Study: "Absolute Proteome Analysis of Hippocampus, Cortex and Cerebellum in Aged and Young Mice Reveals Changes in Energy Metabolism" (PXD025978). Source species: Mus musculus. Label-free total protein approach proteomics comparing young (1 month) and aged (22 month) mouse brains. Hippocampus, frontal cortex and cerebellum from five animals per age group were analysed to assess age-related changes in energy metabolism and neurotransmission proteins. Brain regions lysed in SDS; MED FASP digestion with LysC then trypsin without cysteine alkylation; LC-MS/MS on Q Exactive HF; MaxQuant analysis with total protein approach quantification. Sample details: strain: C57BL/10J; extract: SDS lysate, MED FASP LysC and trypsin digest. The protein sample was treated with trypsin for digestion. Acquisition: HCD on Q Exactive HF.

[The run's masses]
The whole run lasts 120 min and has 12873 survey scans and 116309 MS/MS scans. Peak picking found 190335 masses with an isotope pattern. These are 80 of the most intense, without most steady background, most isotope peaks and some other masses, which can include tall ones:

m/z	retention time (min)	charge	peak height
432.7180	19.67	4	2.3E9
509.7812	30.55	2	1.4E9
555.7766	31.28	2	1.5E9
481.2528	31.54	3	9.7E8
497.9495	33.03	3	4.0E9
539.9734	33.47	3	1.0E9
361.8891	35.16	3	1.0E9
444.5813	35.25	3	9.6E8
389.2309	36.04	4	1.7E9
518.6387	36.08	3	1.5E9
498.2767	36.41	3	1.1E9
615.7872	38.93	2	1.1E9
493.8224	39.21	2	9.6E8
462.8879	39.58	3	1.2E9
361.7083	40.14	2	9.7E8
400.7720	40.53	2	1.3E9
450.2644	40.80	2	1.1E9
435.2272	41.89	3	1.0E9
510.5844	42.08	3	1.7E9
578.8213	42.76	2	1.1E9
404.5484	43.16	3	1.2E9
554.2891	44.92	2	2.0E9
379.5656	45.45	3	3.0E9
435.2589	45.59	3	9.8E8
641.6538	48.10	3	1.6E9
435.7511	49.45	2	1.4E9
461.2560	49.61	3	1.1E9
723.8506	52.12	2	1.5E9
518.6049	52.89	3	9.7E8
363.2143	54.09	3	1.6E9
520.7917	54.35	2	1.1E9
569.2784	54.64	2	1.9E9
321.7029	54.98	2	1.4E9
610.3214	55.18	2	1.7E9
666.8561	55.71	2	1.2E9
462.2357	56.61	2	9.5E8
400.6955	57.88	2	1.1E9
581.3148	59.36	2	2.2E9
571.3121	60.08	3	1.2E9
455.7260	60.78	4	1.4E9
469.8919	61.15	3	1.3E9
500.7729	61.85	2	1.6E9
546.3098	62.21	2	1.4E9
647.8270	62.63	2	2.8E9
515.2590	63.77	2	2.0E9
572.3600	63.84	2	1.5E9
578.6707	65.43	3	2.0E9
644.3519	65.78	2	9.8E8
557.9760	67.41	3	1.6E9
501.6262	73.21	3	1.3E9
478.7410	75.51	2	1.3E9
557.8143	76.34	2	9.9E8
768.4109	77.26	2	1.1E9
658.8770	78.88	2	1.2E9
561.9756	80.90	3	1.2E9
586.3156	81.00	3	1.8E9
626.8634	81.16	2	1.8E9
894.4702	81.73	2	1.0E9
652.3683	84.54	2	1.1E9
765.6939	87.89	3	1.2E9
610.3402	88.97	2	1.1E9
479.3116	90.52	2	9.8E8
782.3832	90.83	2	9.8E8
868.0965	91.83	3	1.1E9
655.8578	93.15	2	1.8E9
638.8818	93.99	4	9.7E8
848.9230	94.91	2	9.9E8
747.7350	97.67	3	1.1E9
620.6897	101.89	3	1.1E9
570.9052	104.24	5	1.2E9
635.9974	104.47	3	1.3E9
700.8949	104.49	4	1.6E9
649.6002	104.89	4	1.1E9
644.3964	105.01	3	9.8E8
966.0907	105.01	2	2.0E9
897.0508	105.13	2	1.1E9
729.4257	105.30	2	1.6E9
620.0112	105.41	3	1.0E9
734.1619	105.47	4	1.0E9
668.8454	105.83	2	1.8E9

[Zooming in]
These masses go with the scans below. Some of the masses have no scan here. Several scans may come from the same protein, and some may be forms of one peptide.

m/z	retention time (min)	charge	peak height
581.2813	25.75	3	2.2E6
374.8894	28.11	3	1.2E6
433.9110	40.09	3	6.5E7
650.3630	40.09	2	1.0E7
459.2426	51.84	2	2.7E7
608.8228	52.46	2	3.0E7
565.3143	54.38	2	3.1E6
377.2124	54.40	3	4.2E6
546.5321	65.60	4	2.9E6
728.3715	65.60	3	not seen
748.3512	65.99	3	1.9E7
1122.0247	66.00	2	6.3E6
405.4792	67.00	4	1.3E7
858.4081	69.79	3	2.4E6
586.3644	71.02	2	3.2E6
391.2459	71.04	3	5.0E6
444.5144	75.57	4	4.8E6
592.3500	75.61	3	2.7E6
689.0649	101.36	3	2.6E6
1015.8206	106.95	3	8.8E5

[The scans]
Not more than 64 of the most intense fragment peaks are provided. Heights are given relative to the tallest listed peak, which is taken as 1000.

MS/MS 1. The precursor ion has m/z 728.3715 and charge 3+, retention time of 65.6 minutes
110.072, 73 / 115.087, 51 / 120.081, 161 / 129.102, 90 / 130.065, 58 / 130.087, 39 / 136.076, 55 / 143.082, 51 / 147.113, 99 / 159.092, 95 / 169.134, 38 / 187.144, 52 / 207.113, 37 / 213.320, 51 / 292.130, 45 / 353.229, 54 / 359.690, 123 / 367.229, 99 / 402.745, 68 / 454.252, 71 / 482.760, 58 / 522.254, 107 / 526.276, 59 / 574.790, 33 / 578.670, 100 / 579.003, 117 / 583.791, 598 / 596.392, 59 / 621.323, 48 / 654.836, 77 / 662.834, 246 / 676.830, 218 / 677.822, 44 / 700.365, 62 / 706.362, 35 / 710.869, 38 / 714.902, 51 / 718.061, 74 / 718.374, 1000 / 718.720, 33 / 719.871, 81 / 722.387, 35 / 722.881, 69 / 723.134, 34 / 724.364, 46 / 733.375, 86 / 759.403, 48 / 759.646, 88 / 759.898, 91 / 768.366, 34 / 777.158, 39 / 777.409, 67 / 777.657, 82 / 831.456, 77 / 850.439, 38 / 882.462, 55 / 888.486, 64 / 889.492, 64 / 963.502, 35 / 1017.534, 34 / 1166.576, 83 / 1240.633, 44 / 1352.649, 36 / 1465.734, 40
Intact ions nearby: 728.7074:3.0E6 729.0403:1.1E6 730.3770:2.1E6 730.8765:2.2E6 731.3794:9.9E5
Best candidate: LAARLAHACGSDWIPVGSSGSK (prob. 99%)
Source protein: Neurochondrin (Ncdn, Q9Z0E0)
Assignments:
* 718.374 = y8
* 583.791 = b12 2+
* 676.830 = b13 2+
* 359.690 = y8 2+
* 522.254 = y6
* 147.113 = y1
* 367.229 = b7 2+
* 159.092 = imm(W)
* 129.102 = y1-H2O
* 733.375 = b14 2+
* 1166.576 = b12
* 831.456 = y9
* 110.072 = imm(H)
* 454.252 = b9 2+
* 402.745 = b8 2+
* 889.492 = b9-H2O
* 700.365 = y8-H2O
* 596.392 = b6
* 526.276 = b11 2+
* 482.760 = b10 2+
* 143.082 = internal-AA
* 115.087 = internal-AA-CO
* 621.323 = y7
* 724.364 = b14-H2O 2+
* 1465.734 = b14
* 130.087 = y1-NH3
* 1352.649 = b13
* 1017.534 = y10
* 574.790 = b12-H2O 2+

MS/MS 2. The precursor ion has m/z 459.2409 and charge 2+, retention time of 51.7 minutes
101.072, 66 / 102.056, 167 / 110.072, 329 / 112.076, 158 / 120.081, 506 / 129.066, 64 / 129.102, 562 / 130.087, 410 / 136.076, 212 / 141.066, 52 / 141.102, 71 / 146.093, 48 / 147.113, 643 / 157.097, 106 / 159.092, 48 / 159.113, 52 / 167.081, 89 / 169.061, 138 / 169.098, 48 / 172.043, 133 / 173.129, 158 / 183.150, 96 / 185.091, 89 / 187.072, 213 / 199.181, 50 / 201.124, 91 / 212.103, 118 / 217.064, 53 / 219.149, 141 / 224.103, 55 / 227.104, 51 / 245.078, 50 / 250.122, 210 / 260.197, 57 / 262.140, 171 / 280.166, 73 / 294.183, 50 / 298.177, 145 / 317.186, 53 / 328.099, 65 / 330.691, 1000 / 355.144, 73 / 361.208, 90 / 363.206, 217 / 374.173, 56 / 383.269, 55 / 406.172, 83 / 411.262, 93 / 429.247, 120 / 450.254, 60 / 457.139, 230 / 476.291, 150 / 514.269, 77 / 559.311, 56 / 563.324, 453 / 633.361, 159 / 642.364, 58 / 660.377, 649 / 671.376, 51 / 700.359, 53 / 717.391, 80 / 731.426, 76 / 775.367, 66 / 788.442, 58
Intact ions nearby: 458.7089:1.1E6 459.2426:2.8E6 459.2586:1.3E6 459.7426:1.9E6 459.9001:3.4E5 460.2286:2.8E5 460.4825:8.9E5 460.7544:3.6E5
Best candidate: EGAPSLLCK (prob. 99%)
Source protein: Neurochondrin (Ncdn, Q9Z0E0)
Assignments:
* 330.691 = y6 2+
* 660.377 = y6
* 147.113 = y1
* 129.102 = y1-H2O
* 563.324 = y5
* 130.087 = y1-NH3
* 363.206 = y3
* 187.072 = b2
* 250.122 = y2
* 102.056 = a1
* 173.129 = internal-SL-CO
* 476.291 = y4
* 298.177 = internal-PSL
* 169.061 = b2-H2O
* 157.097 = internal-PS-CO
* 411.262 = internal-PSLL
* 201.124 = internal-SL
* 167.081 = internal-PS-H2O
* 185.091 = internal-PS
* 514.269 = internal-PSLLC
* 280.166 = internal-PSL-H2O
* 141.102 = internal-AP-CO
* 101.072 = internal-GA-CO
* 129.066 = internal-GA
* 788.442 = y8
* 642.364 = y6-H2O
* 169.098 = internal-AP

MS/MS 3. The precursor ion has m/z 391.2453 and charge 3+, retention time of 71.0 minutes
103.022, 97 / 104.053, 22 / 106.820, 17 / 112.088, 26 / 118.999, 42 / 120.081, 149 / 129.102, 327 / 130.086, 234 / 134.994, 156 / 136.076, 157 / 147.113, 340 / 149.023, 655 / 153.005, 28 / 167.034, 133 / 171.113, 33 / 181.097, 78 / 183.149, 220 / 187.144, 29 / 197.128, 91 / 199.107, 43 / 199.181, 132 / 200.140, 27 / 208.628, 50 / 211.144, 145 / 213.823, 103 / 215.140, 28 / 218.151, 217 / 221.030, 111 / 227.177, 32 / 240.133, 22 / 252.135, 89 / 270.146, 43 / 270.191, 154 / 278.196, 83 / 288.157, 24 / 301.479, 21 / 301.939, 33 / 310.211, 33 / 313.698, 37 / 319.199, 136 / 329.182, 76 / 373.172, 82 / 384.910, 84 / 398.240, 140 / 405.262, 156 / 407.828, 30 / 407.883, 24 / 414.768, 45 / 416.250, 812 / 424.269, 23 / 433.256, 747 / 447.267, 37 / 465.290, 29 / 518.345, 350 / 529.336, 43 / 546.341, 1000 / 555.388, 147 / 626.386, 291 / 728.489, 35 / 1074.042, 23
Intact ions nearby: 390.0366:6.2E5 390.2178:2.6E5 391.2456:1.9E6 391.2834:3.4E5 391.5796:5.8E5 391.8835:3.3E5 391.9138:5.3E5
Best candidate: RIYIPLPTAK (prob. 99%)
Source protein: Katanin p60 ATPase-containing subunit A-like 1 (Katnal1, Q8K0T4)
Assignments:
* 546.341 = b4
* 416.250 = y4
* 433.256 = b3
* 518.345 = a4
* 147.113 = y1
* 129.102 = y1-H2O
* 626.386 = y6
* 130.086 = y1-NH3
* 183.149 = internal-IP-CO
* 218.151 = y2
* 136.076 = imm(Y)
* 405.262 = a3
* 270.191 = b2
* 211.144 = internal-IP
* 398.240 = y4-H2O
* 319.199 = y3
* 252.135 = internal-PTA-H2O
* 181.097 = internal-PT-H2O
* 208.628 = y4 2+
* 270.146 = internal-PTA
* 529.336 = y5
* 199.107 = internal-PT
* 313.698 = y6 2+
* 171.113 = internal-PT-CO
* 200.140 = y2-H2O
* 112.088 = imm(R-NH3)

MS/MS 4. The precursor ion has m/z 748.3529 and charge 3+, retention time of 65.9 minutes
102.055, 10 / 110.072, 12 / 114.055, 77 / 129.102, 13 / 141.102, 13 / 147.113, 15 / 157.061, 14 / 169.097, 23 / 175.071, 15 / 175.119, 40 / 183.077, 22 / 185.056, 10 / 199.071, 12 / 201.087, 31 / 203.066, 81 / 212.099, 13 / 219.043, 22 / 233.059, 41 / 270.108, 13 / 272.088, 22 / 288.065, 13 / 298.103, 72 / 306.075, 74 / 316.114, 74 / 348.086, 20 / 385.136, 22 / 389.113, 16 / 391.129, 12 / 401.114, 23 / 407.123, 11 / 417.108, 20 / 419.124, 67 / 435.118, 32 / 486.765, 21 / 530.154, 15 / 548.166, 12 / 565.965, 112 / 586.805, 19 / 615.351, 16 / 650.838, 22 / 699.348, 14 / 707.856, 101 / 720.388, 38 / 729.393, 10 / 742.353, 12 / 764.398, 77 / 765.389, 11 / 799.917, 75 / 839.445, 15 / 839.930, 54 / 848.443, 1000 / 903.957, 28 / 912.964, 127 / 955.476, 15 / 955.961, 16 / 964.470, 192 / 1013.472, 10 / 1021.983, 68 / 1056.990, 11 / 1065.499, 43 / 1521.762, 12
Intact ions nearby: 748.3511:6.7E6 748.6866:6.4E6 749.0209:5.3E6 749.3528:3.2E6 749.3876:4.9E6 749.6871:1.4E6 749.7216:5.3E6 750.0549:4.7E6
Best candidate: (ac)-ASDCEPALNQAESRNPTLER (prob. 99%)
Source protein: Neurochondrin (Ncdn, Q9Z0E0)
Assignments:
* 848.443 = y15 2+
* 964.470 = y17 2+
* 912.964 = y16 2+
* 707.856 = y12 2+
* 203.066 = internal-SD
* 764.398 = y13 2+
* 114.055 = b1
* 799.917 = y14 2+
* 316.114 = b3
* 306.075 = internal-SDC
* 298.103 = b3-H2O
* 1021.983 = y18 2+
* 419.124 = b4
* 839.930 = y15-NH3 2+
* 1065.499 = y19 2+
* 233.059 = internal-CE
* 175.119 = y1
* 435.118 = internal-SDCE
* 201.087 = b2
* 903.957 = y16-H2O 2+
* 169.097 = internal-PA
* 401.114 = b4-H2O
* 183.077 = b2-H2O
* 650.838 = y11 2+
* 219.043 = internal-DC
* 486.765 = y8 2+
* 348.086 = internal-DCE
* 586.805 = y10 2+
* 955.961 = y17-NH3 2+
* 615.351 = y5
* 175.071 = internal-SD-CO
* 530.154 = b5-H2O
* 839.445 = y15-H2O 2+
* 699.348 = y12-NH3 2+
* 288.065 = internal-SDC-H2O
* 141.102 = internal-PA-CO
* 742.353 = prec-H2O 3+
* 391.129 = a4
* 548.166 = b5
* 1056.990 = y19-NH3 2+
* 1013.472 = y18-NH3 2+
* 102.055 = imm(E)
* 185.056 = internal-SD-H2O
* 729.393 = y6

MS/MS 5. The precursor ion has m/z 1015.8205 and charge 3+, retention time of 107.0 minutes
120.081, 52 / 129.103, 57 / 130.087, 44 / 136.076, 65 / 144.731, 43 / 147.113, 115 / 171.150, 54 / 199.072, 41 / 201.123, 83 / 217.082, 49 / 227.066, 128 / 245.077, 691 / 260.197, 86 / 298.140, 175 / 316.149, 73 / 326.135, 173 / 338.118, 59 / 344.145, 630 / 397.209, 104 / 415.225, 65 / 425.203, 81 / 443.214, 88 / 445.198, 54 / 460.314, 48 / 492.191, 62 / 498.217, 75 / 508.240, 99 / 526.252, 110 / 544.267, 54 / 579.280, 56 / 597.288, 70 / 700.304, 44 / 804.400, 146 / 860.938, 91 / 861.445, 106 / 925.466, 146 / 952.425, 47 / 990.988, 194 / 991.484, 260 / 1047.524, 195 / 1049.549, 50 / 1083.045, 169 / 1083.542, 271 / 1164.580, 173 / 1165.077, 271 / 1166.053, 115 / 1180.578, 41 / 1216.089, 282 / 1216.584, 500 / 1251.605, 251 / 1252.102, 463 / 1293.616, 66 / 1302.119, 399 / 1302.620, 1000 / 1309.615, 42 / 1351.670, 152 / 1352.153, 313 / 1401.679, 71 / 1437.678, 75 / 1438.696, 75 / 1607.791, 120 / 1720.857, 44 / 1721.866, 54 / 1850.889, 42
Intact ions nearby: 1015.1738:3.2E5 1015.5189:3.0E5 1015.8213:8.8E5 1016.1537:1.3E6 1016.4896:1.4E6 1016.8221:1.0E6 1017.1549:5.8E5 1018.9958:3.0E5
Best candidate: EDVVTACYALMELGIQECTRCEQSLLK (prob. 99%)
Source protein: Neurochondrin (Ncdn, Q9Z0E0)
Assignments:
* 1302.620 = y23 2+ iso1
* 245.077 = b2
* 344.145 = b3
* 1216.584 = y21 2+ iso1
* 1252.102 = y22 2+ iso1
* 1302.119 = y23 2+
* 1216.089 = y21 2+
* 1083.542 = y19 2+ iso1
* 1165.077 = y20 2+ iso1
* 991.484 = y17 2+ iso1
* 1251.605 = y22 2+
* 1047.524 = y18 2+
* 990.988 = y17 2+
* 326.135 = b3-H2O
* 1164.580 = y20 2+
* 1083.045 = y19 2+
* 1351.670 = y24 2+
* 804.400 = y14 2+
* 925.466 = y16 2+
* 227.066 = b2-H2O
* 1607.791 = y14
* 147.113 = y1
* 526.252 = b5-H2O
* 861.445 = y15 2+ iso1
* 860.938 = y15 2+
* 443.214 = b4
* 260.197 = y2
* 201.123 = internal-VT
* 425.203 = b4-H2O
* 1437.678 = y12
* 316.149 = a3
* 597.288 = b6-H2O
* 1293.616 = y23-NH3 2+
* 136.076 = imm(Y)
* 338.118 = internal-ACY
* 129.103 = y1-H2O
* 544.267 = b5
* 1721.866 = y15 iso1
* 217.082 = a2
* 460.314 = y4
* 952.425 = b9
* 700.304 = b7-H2O
* 130.087 = y1-NH3
* 1720.857 = y15
* 1309.615 = y11
* 1180.578 = y10

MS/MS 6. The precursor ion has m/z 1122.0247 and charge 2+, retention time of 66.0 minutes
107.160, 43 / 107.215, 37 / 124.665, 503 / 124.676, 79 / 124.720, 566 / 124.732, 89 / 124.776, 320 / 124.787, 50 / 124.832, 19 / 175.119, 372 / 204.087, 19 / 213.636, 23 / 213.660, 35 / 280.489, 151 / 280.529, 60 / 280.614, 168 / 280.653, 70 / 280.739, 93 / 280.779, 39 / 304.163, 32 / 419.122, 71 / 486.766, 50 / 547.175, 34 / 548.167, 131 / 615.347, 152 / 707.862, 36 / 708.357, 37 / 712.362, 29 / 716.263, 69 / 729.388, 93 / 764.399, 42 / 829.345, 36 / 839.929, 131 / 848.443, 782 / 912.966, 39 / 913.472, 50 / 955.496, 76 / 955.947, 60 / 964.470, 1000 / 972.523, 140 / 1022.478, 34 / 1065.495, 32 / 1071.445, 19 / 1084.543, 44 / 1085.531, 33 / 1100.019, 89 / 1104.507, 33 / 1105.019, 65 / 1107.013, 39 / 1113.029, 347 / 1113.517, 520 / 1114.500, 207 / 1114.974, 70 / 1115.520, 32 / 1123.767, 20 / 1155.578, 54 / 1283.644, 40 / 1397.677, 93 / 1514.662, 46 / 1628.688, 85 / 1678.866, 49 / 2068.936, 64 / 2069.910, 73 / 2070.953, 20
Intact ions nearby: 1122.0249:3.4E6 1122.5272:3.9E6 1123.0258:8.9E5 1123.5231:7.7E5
The same neutral mass as scan 4, at another charge and at about the same time. Recurring here: scan 4's y5, y6, y12 2+, y13 2+, y15 2+, y16 2+, y17 2+ and y19 2+.
Best candidate: (ac)-ASDCEPALNQAESRNPTLER (prob. 99%)
Source protein: Neurochondrin (Ncdn, Q9Z0E0)
Assignments:
* 964.470 = y17 2+
* 848.443 = y15 2+
* 1113.517 = prec-NH3 2+
* 175.119 = y1
* 1113.029 = prec-H2O 2+
* 615.347 = y5
* 972.523 = y8
* 839.929 = y15-NH3 2+
* 548.167 = b5
* 729.388 = y6
* 1397.677 = y12-NH3
* 1628.688 = b15
* 955.496 = y8-NH3
* 419.122 = b4
* 716.263 = b7
* 2068.936 = b19
* 955.947 = y17-NH3 2+
* 1155.578 = y10-NH3
* 913.472 = y16 2+ iso1
* 1678.866 = y15-NH3
* 1514.662 = b14
* 1084.543 = y9-NH3
* 764.399 = y13 2+
* 1283.644 = y11-NH3
* 912.966 = y16 2+
* 707.862 = y12 2+
* 829.345 = b8
* 304.163 = y2
* 1065.495 = y19 2+
* 712.362 = y6-NH3
* 1071.445 = b10

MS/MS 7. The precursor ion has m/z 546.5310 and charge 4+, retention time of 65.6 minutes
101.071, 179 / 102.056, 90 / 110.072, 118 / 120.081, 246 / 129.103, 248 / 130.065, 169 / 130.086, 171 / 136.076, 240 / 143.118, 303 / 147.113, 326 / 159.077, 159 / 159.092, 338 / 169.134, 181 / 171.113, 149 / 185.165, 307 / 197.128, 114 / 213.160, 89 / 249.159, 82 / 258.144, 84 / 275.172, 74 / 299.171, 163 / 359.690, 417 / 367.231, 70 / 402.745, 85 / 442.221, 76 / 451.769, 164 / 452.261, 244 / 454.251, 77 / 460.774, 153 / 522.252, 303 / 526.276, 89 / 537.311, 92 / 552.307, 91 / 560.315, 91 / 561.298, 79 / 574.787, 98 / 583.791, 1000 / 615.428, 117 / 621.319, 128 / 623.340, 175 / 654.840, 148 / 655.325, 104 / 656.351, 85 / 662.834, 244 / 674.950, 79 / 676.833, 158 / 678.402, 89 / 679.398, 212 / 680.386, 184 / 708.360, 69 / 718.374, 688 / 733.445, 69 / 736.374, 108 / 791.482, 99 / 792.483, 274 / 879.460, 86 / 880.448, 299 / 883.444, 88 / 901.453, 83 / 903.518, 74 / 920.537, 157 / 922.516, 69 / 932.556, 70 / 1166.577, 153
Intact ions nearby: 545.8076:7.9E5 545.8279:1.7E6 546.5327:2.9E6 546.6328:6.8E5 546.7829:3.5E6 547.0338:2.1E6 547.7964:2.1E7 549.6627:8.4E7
The same neutral mass as scan 1, in a different charge state and at about the same time. Shared peaks include that scan's b12, b12 2+, b13 2+, y1, y6, y7, y8 and y8 2+.
Best candidate: LAARLAHACGSDWIPVGSSGSK (prob. 90%)
Source protein: Neurochondrin (Ncdn, Q9Z0E0)
Assignments:
* 583.791 = b12 2+
* 718.374 = y8
* 359.690 = y8 2+
* 159.092 = imm(W)
* 147.113 = y1
* 522.252 = y6
* 129.103 = y1-H2O
* 130.086 = y1-NH3
* 676.833 = b13 2+
* 1166.577 = b12
* 621.319 = y7
* 110.072 = imm(H)
* 574.787 = b12-H2O 2+
* 526.276 = b11 2+
* 402.745 = b8 2+
* 454.251 = b9 2+
* 367.231 = b7 2+
* 733.445 = b7

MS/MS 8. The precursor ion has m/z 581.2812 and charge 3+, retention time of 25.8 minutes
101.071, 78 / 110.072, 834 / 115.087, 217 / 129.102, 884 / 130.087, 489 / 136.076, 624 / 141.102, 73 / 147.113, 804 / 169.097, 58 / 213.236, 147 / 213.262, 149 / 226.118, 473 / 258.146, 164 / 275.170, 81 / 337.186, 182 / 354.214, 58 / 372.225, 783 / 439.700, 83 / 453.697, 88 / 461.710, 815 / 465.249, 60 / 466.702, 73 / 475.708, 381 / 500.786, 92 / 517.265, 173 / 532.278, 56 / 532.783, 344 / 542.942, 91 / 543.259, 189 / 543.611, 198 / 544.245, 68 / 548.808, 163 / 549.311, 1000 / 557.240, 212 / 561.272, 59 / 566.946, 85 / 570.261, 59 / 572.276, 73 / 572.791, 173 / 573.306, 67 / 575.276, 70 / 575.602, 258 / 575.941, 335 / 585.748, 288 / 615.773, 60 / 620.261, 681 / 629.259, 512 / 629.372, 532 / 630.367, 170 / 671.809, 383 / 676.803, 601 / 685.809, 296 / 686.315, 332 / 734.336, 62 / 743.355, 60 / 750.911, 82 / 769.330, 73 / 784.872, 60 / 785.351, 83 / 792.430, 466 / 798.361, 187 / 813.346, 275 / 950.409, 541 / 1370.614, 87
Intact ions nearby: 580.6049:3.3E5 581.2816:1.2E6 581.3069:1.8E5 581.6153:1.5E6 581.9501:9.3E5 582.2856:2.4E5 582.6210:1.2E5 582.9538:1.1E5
Best candidate: unassigned

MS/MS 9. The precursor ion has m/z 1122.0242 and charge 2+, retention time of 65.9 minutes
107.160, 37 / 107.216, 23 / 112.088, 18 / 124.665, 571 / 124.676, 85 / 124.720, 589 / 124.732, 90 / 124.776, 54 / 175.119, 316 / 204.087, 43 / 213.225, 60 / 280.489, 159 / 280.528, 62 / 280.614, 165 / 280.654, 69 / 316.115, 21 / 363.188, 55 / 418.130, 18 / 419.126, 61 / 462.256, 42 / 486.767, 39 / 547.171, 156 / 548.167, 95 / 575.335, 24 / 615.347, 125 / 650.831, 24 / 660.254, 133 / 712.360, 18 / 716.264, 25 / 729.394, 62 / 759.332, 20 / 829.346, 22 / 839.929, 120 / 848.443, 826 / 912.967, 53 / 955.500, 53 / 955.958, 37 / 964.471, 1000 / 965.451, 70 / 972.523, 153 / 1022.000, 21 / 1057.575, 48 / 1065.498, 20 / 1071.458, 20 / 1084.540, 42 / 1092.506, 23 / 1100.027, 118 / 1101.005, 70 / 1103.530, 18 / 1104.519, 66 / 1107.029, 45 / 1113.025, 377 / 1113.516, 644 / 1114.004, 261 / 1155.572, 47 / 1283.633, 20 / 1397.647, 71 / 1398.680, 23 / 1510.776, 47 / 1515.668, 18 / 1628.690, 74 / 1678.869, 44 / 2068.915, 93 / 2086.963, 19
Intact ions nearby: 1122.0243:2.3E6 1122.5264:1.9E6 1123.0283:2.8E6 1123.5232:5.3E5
Same precursor as scan 6 and at about the same time. Shared peaks include scan 6's y1, y5, y6, y8, y15 2+, y16 2+, y17 2+ and y19 2+.
Best candidate: (ac)-ASDCEPALNQAESRNPTLER (prob. 99%)
Source protein: Neurochondrin (Ncdn, Q9Z0E0)
Assignments:
* 964.471 = y17 2+
* 848.443 = y15 2+
* 1113.516 = prec-NH3 2+
* 1113.025 = prec-H2O 2+
* 175.119 = y1
* 972.523 = y8
* 615.347 = y5
* 839.929 = y15-NH3 2+
* 548.167 = b5
* 2068.915 = b19
* 1628.690 = b15
* 729.394 = y6
* 419.126 = b4
* 955.500 = y8-NH3
* 912.967 = y16 2+
* 1155.572 = y10-NH3
* 1510.776 = y13-NH3
* 1678.869 = y15-NH3
* 1084.540 = y9-NH3
* 955.958 = y17-NH3 2+
* 716.264 = b7
* 650.831 = y11 2+
* 829.346 = b8
* 1022.000 = y18 2+
* 316.115 = b3
* 1071.458 = b10
* 1065.498 = y19 2+
* 1283.633 = y11-NH3
* 112.088 = imm(R-NH3)
* 712.360 = y6-NH3

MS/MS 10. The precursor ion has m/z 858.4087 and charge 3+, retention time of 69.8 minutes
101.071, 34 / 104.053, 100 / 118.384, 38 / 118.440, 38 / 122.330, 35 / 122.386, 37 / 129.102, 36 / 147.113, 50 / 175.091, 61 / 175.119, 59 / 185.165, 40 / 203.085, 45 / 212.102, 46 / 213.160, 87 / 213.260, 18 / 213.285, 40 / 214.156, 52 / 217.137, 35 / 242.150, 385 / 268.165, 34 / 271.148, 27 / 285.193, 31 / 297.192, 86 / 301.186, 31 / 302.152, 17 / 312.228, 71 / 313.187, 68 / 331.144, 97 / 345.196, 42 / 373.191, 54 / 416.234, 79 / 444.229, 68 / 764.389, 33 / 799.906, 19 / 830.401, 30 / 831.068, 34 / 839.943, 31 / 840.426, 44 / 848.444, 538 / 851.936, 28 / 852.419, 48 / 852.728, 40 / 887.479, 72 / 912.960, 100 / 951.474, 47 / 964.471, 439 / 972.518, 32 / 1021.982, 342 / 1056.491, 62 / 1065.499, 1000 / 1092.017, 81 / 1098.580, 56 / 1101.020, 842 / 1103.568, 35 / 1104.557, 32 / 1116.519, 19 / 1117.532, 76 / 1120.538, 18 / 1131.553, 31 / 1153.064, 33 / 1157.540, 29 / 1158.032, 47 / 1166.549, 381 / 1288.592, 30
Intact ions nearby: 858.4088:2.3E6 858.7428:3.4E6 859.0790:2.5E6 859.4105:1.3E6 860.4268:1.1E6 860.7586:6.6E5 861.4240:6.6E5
Relative to scan 4, the neutral mass is about 330.17 Da heavier. Shared peaks include scan 4's y1, y13 2+, y14 2+, y15 2+, y16 2+, y17 2+, y18 2+ and y19 2+. Moved by the same mass: that scan's b1 to 444.229 (b5 here).
Best candidate: AGIMASDCEPALNQAESRNPTLER (prob. 90%)
Source protein: Neurochondrin (Ncdn, Q9Z0E0)
Assignments:
* 1065.499 = y19 2+
* 1101.020 = y20 2+
* 848.444 = y15 2+
* 964.471 = y17 2+
* 242.150 = b3
* 1166.549 = y21 2+
* 1021.982 = y18 2+
* 104.053 = imm(M)
* 912.960 = y16 2+
* 1092.017 = y20-H2O 2+
* 416.234 = a5
* 444.229 = b5
* 1056.491 = y19-H2O 2+
* 175.091 = internal-MA-CO
* 175.119 = y1
* 373.191 = b4
* 214.156 = a3
* 1158.032 = y21-NH3 2+
* 212.102 = internal-NP
* 203.085 = internal-MA
* 345.196 = a4
* 852.728 = prec-NH3 3+
* 101.071 = a2
* 764.389 = y13 2+
* 972.518 = y8
* 1157.540 = y21-H2O 2+
* 799.906 = y14 2+
* 302.152 = internal-GIM

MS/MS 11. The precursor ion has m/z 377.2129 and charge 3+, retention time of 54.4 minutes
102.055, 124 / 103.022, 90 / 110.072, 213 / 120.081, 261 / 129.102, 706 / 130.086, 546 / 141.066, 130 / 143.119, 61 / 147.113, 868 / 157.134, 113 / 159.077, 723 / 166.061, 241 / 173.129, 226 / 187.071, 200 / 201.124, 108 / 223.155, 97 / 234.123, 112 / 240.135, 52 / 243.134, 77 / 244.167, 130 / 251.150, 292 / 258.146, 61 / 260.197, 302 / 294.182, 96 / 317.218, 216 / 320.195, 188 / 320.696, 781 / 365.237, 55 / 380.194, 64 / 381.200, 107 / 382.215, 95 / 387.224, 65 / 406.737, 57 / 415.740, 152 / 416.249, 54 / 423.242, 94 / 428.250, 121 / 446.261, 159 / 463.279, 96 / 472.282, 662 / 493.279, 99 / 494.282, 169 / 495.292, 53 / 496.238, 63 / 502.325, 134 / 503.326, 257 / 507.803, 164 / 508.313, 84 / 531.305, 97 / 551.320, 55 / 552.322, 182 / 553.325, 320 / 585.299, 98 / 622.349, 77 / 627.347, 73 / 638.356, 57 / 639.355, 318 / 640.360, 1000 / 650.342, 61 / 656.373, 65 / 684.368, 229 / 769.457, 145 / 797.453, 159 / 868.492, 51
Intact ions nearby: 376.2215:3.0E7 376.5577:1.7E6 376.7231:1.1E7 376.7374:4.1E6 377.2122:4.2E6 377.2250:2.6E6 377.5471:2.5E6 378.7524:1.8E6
Best candidate: DALREVEGLK (prob. 99%)
Source protein: Rho guanine nucleotide exchange factor 2 (Arhgef2, Q60875)
Assignments:
* 147.113 = y1
* 159.077 = a2
* 129.102 = y1-H2O
* 472.282 = y8 2+
* 130.086 = y1-NH3
* 260.197 = y2
* 684.368 = b6
* 317.218 = y3
* 187.071 = b2
* 507.803 = y9 2+
* 446.261 = y4
* 415.740 = y7 2+
* 102.055 = imm(E)
* 428.250 = y4-H2O
* 585.299 = b5
* 463.279 = y8-H2O 2+
* 656.373 = a6
* 406.737 = y7-H2O 2+

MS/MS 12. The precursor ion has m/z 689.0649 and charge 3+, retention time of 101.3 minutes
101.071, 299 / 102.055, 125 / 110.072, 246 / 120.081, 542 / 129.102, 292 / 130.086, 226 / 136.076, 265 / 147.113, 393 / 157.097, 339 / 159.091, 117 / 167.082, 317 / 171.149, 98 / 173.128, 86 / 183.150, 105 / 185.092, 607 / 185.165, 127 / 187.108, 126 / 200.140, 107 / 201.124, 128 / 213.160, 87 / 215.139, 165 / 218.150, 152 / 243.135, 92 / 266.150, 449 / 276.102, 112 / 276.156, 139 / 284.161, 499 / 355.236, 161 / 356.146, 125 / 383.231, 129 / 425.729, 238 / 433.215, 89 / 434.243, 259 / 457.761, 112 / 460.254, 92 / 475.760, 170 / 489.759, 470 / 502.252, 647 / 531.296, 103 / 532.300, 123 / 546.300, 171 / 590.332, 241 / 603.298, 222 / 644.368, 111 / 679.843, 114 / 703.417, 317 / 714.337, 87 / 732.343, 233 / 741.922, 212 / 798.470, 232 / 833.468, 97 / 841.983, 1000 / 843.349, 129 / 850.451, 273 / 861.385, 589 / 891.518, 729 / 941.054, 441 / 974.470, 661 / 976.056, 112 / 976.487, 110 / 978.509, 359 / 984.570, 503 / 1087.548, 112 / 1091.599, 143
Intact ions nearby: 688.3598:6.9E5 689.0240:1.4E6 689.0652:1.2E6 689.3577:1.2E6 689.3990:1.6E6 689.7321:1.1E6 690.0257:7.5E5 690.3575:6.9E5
Best candidate: PSVVSLQNLIVRDIANQAK (prob. 99%)
Source protein: Rho guanine nucleotide exchange factor 2 (Arhgef2, Q60875)
Assignments:
* 841.983 = y15 2+
* 891.518 = y16 2+
* 185.092 = b2
* 984.570 = y18 2+
* 284.161 = b3
* 266.150 = y5 2+
* 941.054 = y17 2+
* 147.113 = y1
* 157.097 = a2
* 167.082 = b2-H2O
* 101.071 = imm(Q)
* 129.102 = y1-H2O
* 798.470 = y14 2+
* 130.086 = y1-NH3
* 741.922 = y13 2+
* 355.236 = a4
* 218.150 = y2
* 383.231 = b4
* 201.124 = y2-NH3
* 185.165 = internal-IV-CO
* 187.108 = internal-SV
* 976.056 = y18-NH3 2+
* 644.368 = y6
* 200.140 = y2-H2O
* 531.296 = y5
* 833.468 = y15-NH3 2+
* 460.254 = y4
* 213.160 = internal-IV

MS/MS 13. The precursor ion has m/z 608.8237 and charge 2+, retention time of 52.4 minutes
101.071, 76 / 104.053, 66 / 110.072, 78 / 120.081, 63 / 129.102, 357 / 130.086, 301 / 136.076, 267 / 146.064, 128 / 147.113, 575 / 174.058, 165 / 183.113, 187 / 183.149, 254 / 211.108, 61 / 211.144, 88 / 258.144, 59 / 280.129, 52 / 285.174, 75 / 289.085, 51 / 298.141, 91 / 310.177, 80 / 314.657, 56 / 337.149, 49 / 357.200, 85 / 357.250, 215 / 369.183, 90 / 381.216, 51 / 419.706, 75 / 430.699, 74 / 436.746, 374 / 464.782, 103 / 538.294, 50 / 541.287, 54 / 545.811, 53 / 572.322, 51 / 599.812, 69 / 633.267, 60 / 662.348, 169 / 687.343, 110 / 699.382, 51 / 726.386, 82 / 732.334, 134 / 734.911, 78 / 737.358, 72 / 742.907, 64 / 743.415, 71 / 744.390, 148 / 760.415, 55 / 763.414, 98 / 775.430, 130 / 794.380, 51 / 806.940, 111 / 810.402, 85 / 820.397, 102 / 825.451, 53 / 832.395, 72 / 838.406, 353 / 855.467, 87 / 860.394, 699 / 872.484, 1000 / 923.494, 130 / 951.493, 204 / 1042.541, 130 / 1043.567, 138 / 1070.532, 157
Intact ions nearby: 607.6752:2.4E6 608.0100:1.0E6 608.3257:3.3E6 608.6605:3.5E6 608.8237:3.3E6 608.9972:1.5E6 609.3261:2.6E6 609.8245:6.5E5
Best candidate: (ac)-MDTSRVQPIK (prob. 99%)
Source protein: Small ribosomal subunit protein eS28 (Rps28, P62858)
Assignments:
* 860.394 = b7
* 147.113 = y1
* 129.102 = y1-H2O
* 130.086 = y1-NH3
* 357.250 = y3
* 174.058 = b1
* 1070.532 = b9
* 732.334 = b6
* 1042.541 = a9
* 146.064 = a1
* 464.782 = y8 2+
* 101.071 = imm(Q)
* 430.699 = b7 2+
* 832.395 = a7
* 599.812 = prec-H2O 2+
* 104.053 = imm(M)
* 633.267 = b5
* 289.085 = b2

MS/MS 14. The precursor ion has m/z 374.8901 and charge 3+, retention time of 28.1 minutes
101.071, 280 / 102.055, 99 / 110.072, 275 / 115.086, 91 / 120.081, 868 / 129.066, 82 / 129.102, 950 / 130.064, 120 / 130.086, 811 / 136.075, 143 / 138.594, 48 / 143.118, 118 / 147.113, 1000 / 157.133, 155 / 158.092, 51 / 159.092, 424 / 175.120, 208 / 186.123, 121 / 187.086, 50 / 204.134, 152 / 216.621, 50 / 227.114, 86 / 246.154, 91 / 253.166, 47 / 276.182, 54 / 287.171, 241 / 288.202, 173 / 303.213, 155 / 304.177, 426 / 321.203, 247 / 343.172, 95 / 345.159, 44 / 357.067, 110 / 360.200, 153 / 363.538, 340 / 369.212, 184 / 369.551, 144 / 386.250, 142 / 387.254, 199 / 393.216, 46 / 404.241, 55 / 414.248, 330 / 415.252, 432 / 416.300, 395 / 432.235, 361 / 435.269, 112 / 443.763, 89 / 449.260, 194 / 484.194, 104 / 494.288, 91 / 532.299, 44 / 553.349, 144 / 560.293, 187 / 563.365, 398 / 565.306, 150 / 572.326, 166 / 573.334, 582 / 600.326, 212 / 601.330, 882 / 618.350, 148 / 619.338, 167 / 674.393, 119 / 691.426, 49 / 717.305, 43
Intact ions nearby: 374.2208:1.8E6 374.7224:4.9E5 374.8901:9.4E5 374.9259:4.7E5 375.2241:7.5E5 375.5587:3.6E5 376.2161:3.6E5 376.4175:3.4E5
Best candidate: RFQQFIRK (prob. 99%)
Source protein: Rho guanine nucleotide exchange factor 2 (Arhgef2, Q60875)
Assignments:
* 147.113 = y1
* 129.102 = y1-H2O
* 120.081 = imm(F)
* 130.086 = y1-NH3
* 304.177 = b2
* 563.365 = y4
* 416.300 = y3
* 432.235 = b3
* 101.071 = imm(Q)
* 560.293 = b4
* 369.212 = prec-NH3 3+
* 303.213 = y2
* 674.393 = y5-NH3
* 404.241 = a3
* 276.182 = a2
* 216.621 = b3 2+
* 691.426 = y5
* 532.299 = a4

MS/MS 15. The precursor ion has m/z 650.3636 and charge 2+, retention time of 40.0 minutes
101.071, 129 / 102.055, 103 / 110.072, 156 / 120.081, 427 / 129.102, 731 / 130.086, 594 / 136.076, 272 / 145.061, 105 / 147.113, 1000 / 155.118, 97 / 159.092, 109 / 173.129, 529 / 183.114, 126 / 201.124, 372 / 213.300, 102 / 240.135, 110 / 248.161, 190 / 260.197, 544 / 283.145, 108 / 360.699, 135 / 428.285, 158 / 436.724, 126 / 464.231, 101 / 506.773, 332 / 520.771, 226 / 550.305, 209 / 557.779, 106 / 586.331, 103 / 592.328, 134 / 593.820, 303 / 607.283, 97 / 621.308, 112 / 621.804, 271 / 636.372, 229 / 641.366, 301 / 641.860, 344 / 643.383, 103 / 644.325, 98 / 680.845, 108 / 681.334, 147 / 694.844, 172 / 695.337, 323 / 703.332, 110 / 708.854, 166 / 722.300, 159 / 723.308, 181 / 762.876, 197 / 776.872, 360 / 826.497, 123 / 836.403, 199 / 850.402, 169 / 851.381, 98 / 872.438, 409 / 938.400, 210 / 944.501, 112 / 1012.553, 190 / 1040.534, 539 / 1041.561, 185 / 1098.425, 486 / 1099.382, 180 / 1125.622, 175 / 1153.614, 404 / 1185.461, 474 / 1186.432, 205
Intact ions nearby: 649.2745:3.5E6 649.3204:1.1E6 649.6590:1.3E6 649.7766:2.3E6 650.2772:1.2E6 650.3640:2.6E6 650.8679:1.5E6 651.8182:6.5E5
Best candidate: LSSWQRNPALK (prob. 99%)
Source protein: Neurochondrin (Ncdn, Q9Z0E0)
Assignments:
* 147.113 = y1
* 129.102 = y1-H2O
* 130.086 = y1-NH3
* 260.197 = y2
* 1040.534 = b9
* 173.129 = a2
* 872.438 = b7
* 1153.614 = b10
* 201.124 = b2
* 593.820 = y10 2+
* 641.366 = prec-H2O 2+
* 520.771 = b9 2+
* 550.305 = y9 2+
* 1125.622 = a10
* 428.285 = y4
* 101.071 = imm(Q)
* 183.114 = b2-H2O
* 436.724 = b7 2+
* 826.497 = y7
* 159.092 = imm(W)

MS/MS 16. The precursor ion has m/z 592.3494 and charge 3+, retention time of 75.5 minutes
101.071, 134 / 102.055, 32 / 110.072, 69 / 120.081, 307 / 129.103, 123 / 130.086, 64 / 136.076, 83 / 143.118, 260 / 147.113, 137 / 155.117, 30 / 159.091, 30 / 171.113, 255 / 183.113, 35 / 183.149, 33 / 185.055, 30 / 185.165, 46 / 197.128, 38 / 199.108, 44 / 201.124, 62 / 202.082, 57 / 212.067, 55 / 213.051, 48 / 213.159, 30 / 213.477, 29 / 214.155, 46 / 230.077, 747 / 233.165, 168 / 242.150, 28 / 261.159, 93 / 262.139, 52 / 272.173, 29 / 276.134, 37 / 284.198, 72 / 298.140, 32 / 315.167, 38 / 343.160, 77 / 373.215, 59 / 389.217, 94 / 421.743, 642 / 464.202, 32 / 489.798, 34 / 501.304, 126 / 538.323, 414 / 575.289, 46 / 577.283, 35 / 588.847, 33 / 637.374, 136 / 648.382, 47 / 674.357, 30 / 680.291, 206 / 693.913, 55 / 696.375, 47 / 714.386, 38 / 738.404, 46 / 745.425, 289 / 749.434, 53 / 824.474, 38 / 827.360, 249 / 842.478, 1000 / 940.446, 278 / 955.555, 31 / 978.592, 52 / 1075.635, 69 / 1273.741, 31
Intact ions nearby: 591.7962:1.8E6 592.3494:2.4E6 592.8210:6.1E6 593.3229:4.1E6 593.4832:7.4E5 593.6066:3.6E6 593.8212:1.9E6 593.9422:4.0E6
Best candidate: LFQLPTPPLSRHQLK (prob. 99%)
Source protein: Choline/ethanolaminephosphotransferase 1 (Cept1, Q8BGS7)
Assignments:
* 538.323 = y9 2+
* 120.081 = imm(F)
* 233.165 = a2
* 147.113 = y1
* 637.374 = y11 2+
* 101.071 = imm(Q)
* 129.103 = y1-H2O
* 389.217 = b3
* 261.159 = b2
* 1075.635 = y9
* 110.072 = imm(H)
* 130.086 = y1-NH3
* 693.913 = y12 2+
* 749.434 = b13-H2O 2+
* 978.592 = y8
* 489.798 = y8 2+
* 588.847 = y10 2+
* 1273.741 = y11
Probable co-eluting peptide: DNLPPFPASVK/2 at m/z 592.82, with b2 230.077, b3 343.160, y5 501.304, y7 745.425, y8 842.478

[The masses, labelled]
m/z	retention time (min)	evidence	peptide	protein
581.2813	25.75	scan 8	not assigned	-
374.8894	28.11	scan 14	RFQQFIRK	Arhgef2
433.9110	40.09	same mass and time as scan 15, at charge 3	LSSWQRNPALK	Ncdn
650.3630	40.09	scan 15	LSSWQRNPALK	Ncdn
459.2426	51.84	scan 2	EGAPSLLCK	Ncdn
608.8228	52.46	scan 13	(ac)-MDTSRVQPIK	Rps28
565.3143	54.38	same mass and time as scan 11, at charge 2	DALREVEGLK	Arhgef2
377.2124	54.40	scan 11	DALREVEGLK	Arhgef2
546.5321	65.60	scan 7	LAARLAHACGSDWIPVGSSGSK	Ncdn
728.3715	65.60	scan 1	LAARLAHACGSDWIPVGSSGSK	Ncdn
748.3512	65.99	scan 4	(ac)-ASDCEPALNQAESRNPTLER	Ncdn
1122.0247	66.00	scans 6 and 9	(ac)-ASDCEPALNQAESRNPTLER	Ncdn
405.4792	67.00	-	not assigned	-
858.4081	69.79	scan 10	AGIMASDCEPALNQAESRNPTLER	Ncdn
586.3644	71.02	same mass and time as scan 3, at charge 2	RIYIPLPTAK	Katnal1
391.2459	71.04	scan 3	RIYIPLPTAK	Katnal1
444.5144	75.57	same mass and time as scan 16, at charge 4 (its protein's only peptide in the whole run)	LFQLPTPPLSRHQLK	Cept1 (rests on one peptide)
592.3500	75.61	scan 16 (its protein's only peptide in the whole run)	LFQLPTPPLSRHQLK	Cept1 (rests on one peptide)
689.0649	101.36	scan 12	PSVVSLQNLIVRDIANQAK	Arhgef2
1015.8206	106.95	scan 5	EDVVTACYALMELGIQECTRCEQSLLK	Ncdn

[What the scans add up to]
- Scans 1, 2, 4, 5, 6, 7, 9, 10 and 15: 6 peptides of Neurochondrin (Ncdn, Q9Z0E0). These scans cover residues 15-38, 273-305, 331-357 and 484-492 of its 729 residues.
- Scans 11, 12 and 14: 3 peptides of Rho guanine nucleotide exchange factor 2 (Arhgef2, Q60875). These scans cover residues 362-369, 519-537 and 658-667 of its 985 residues.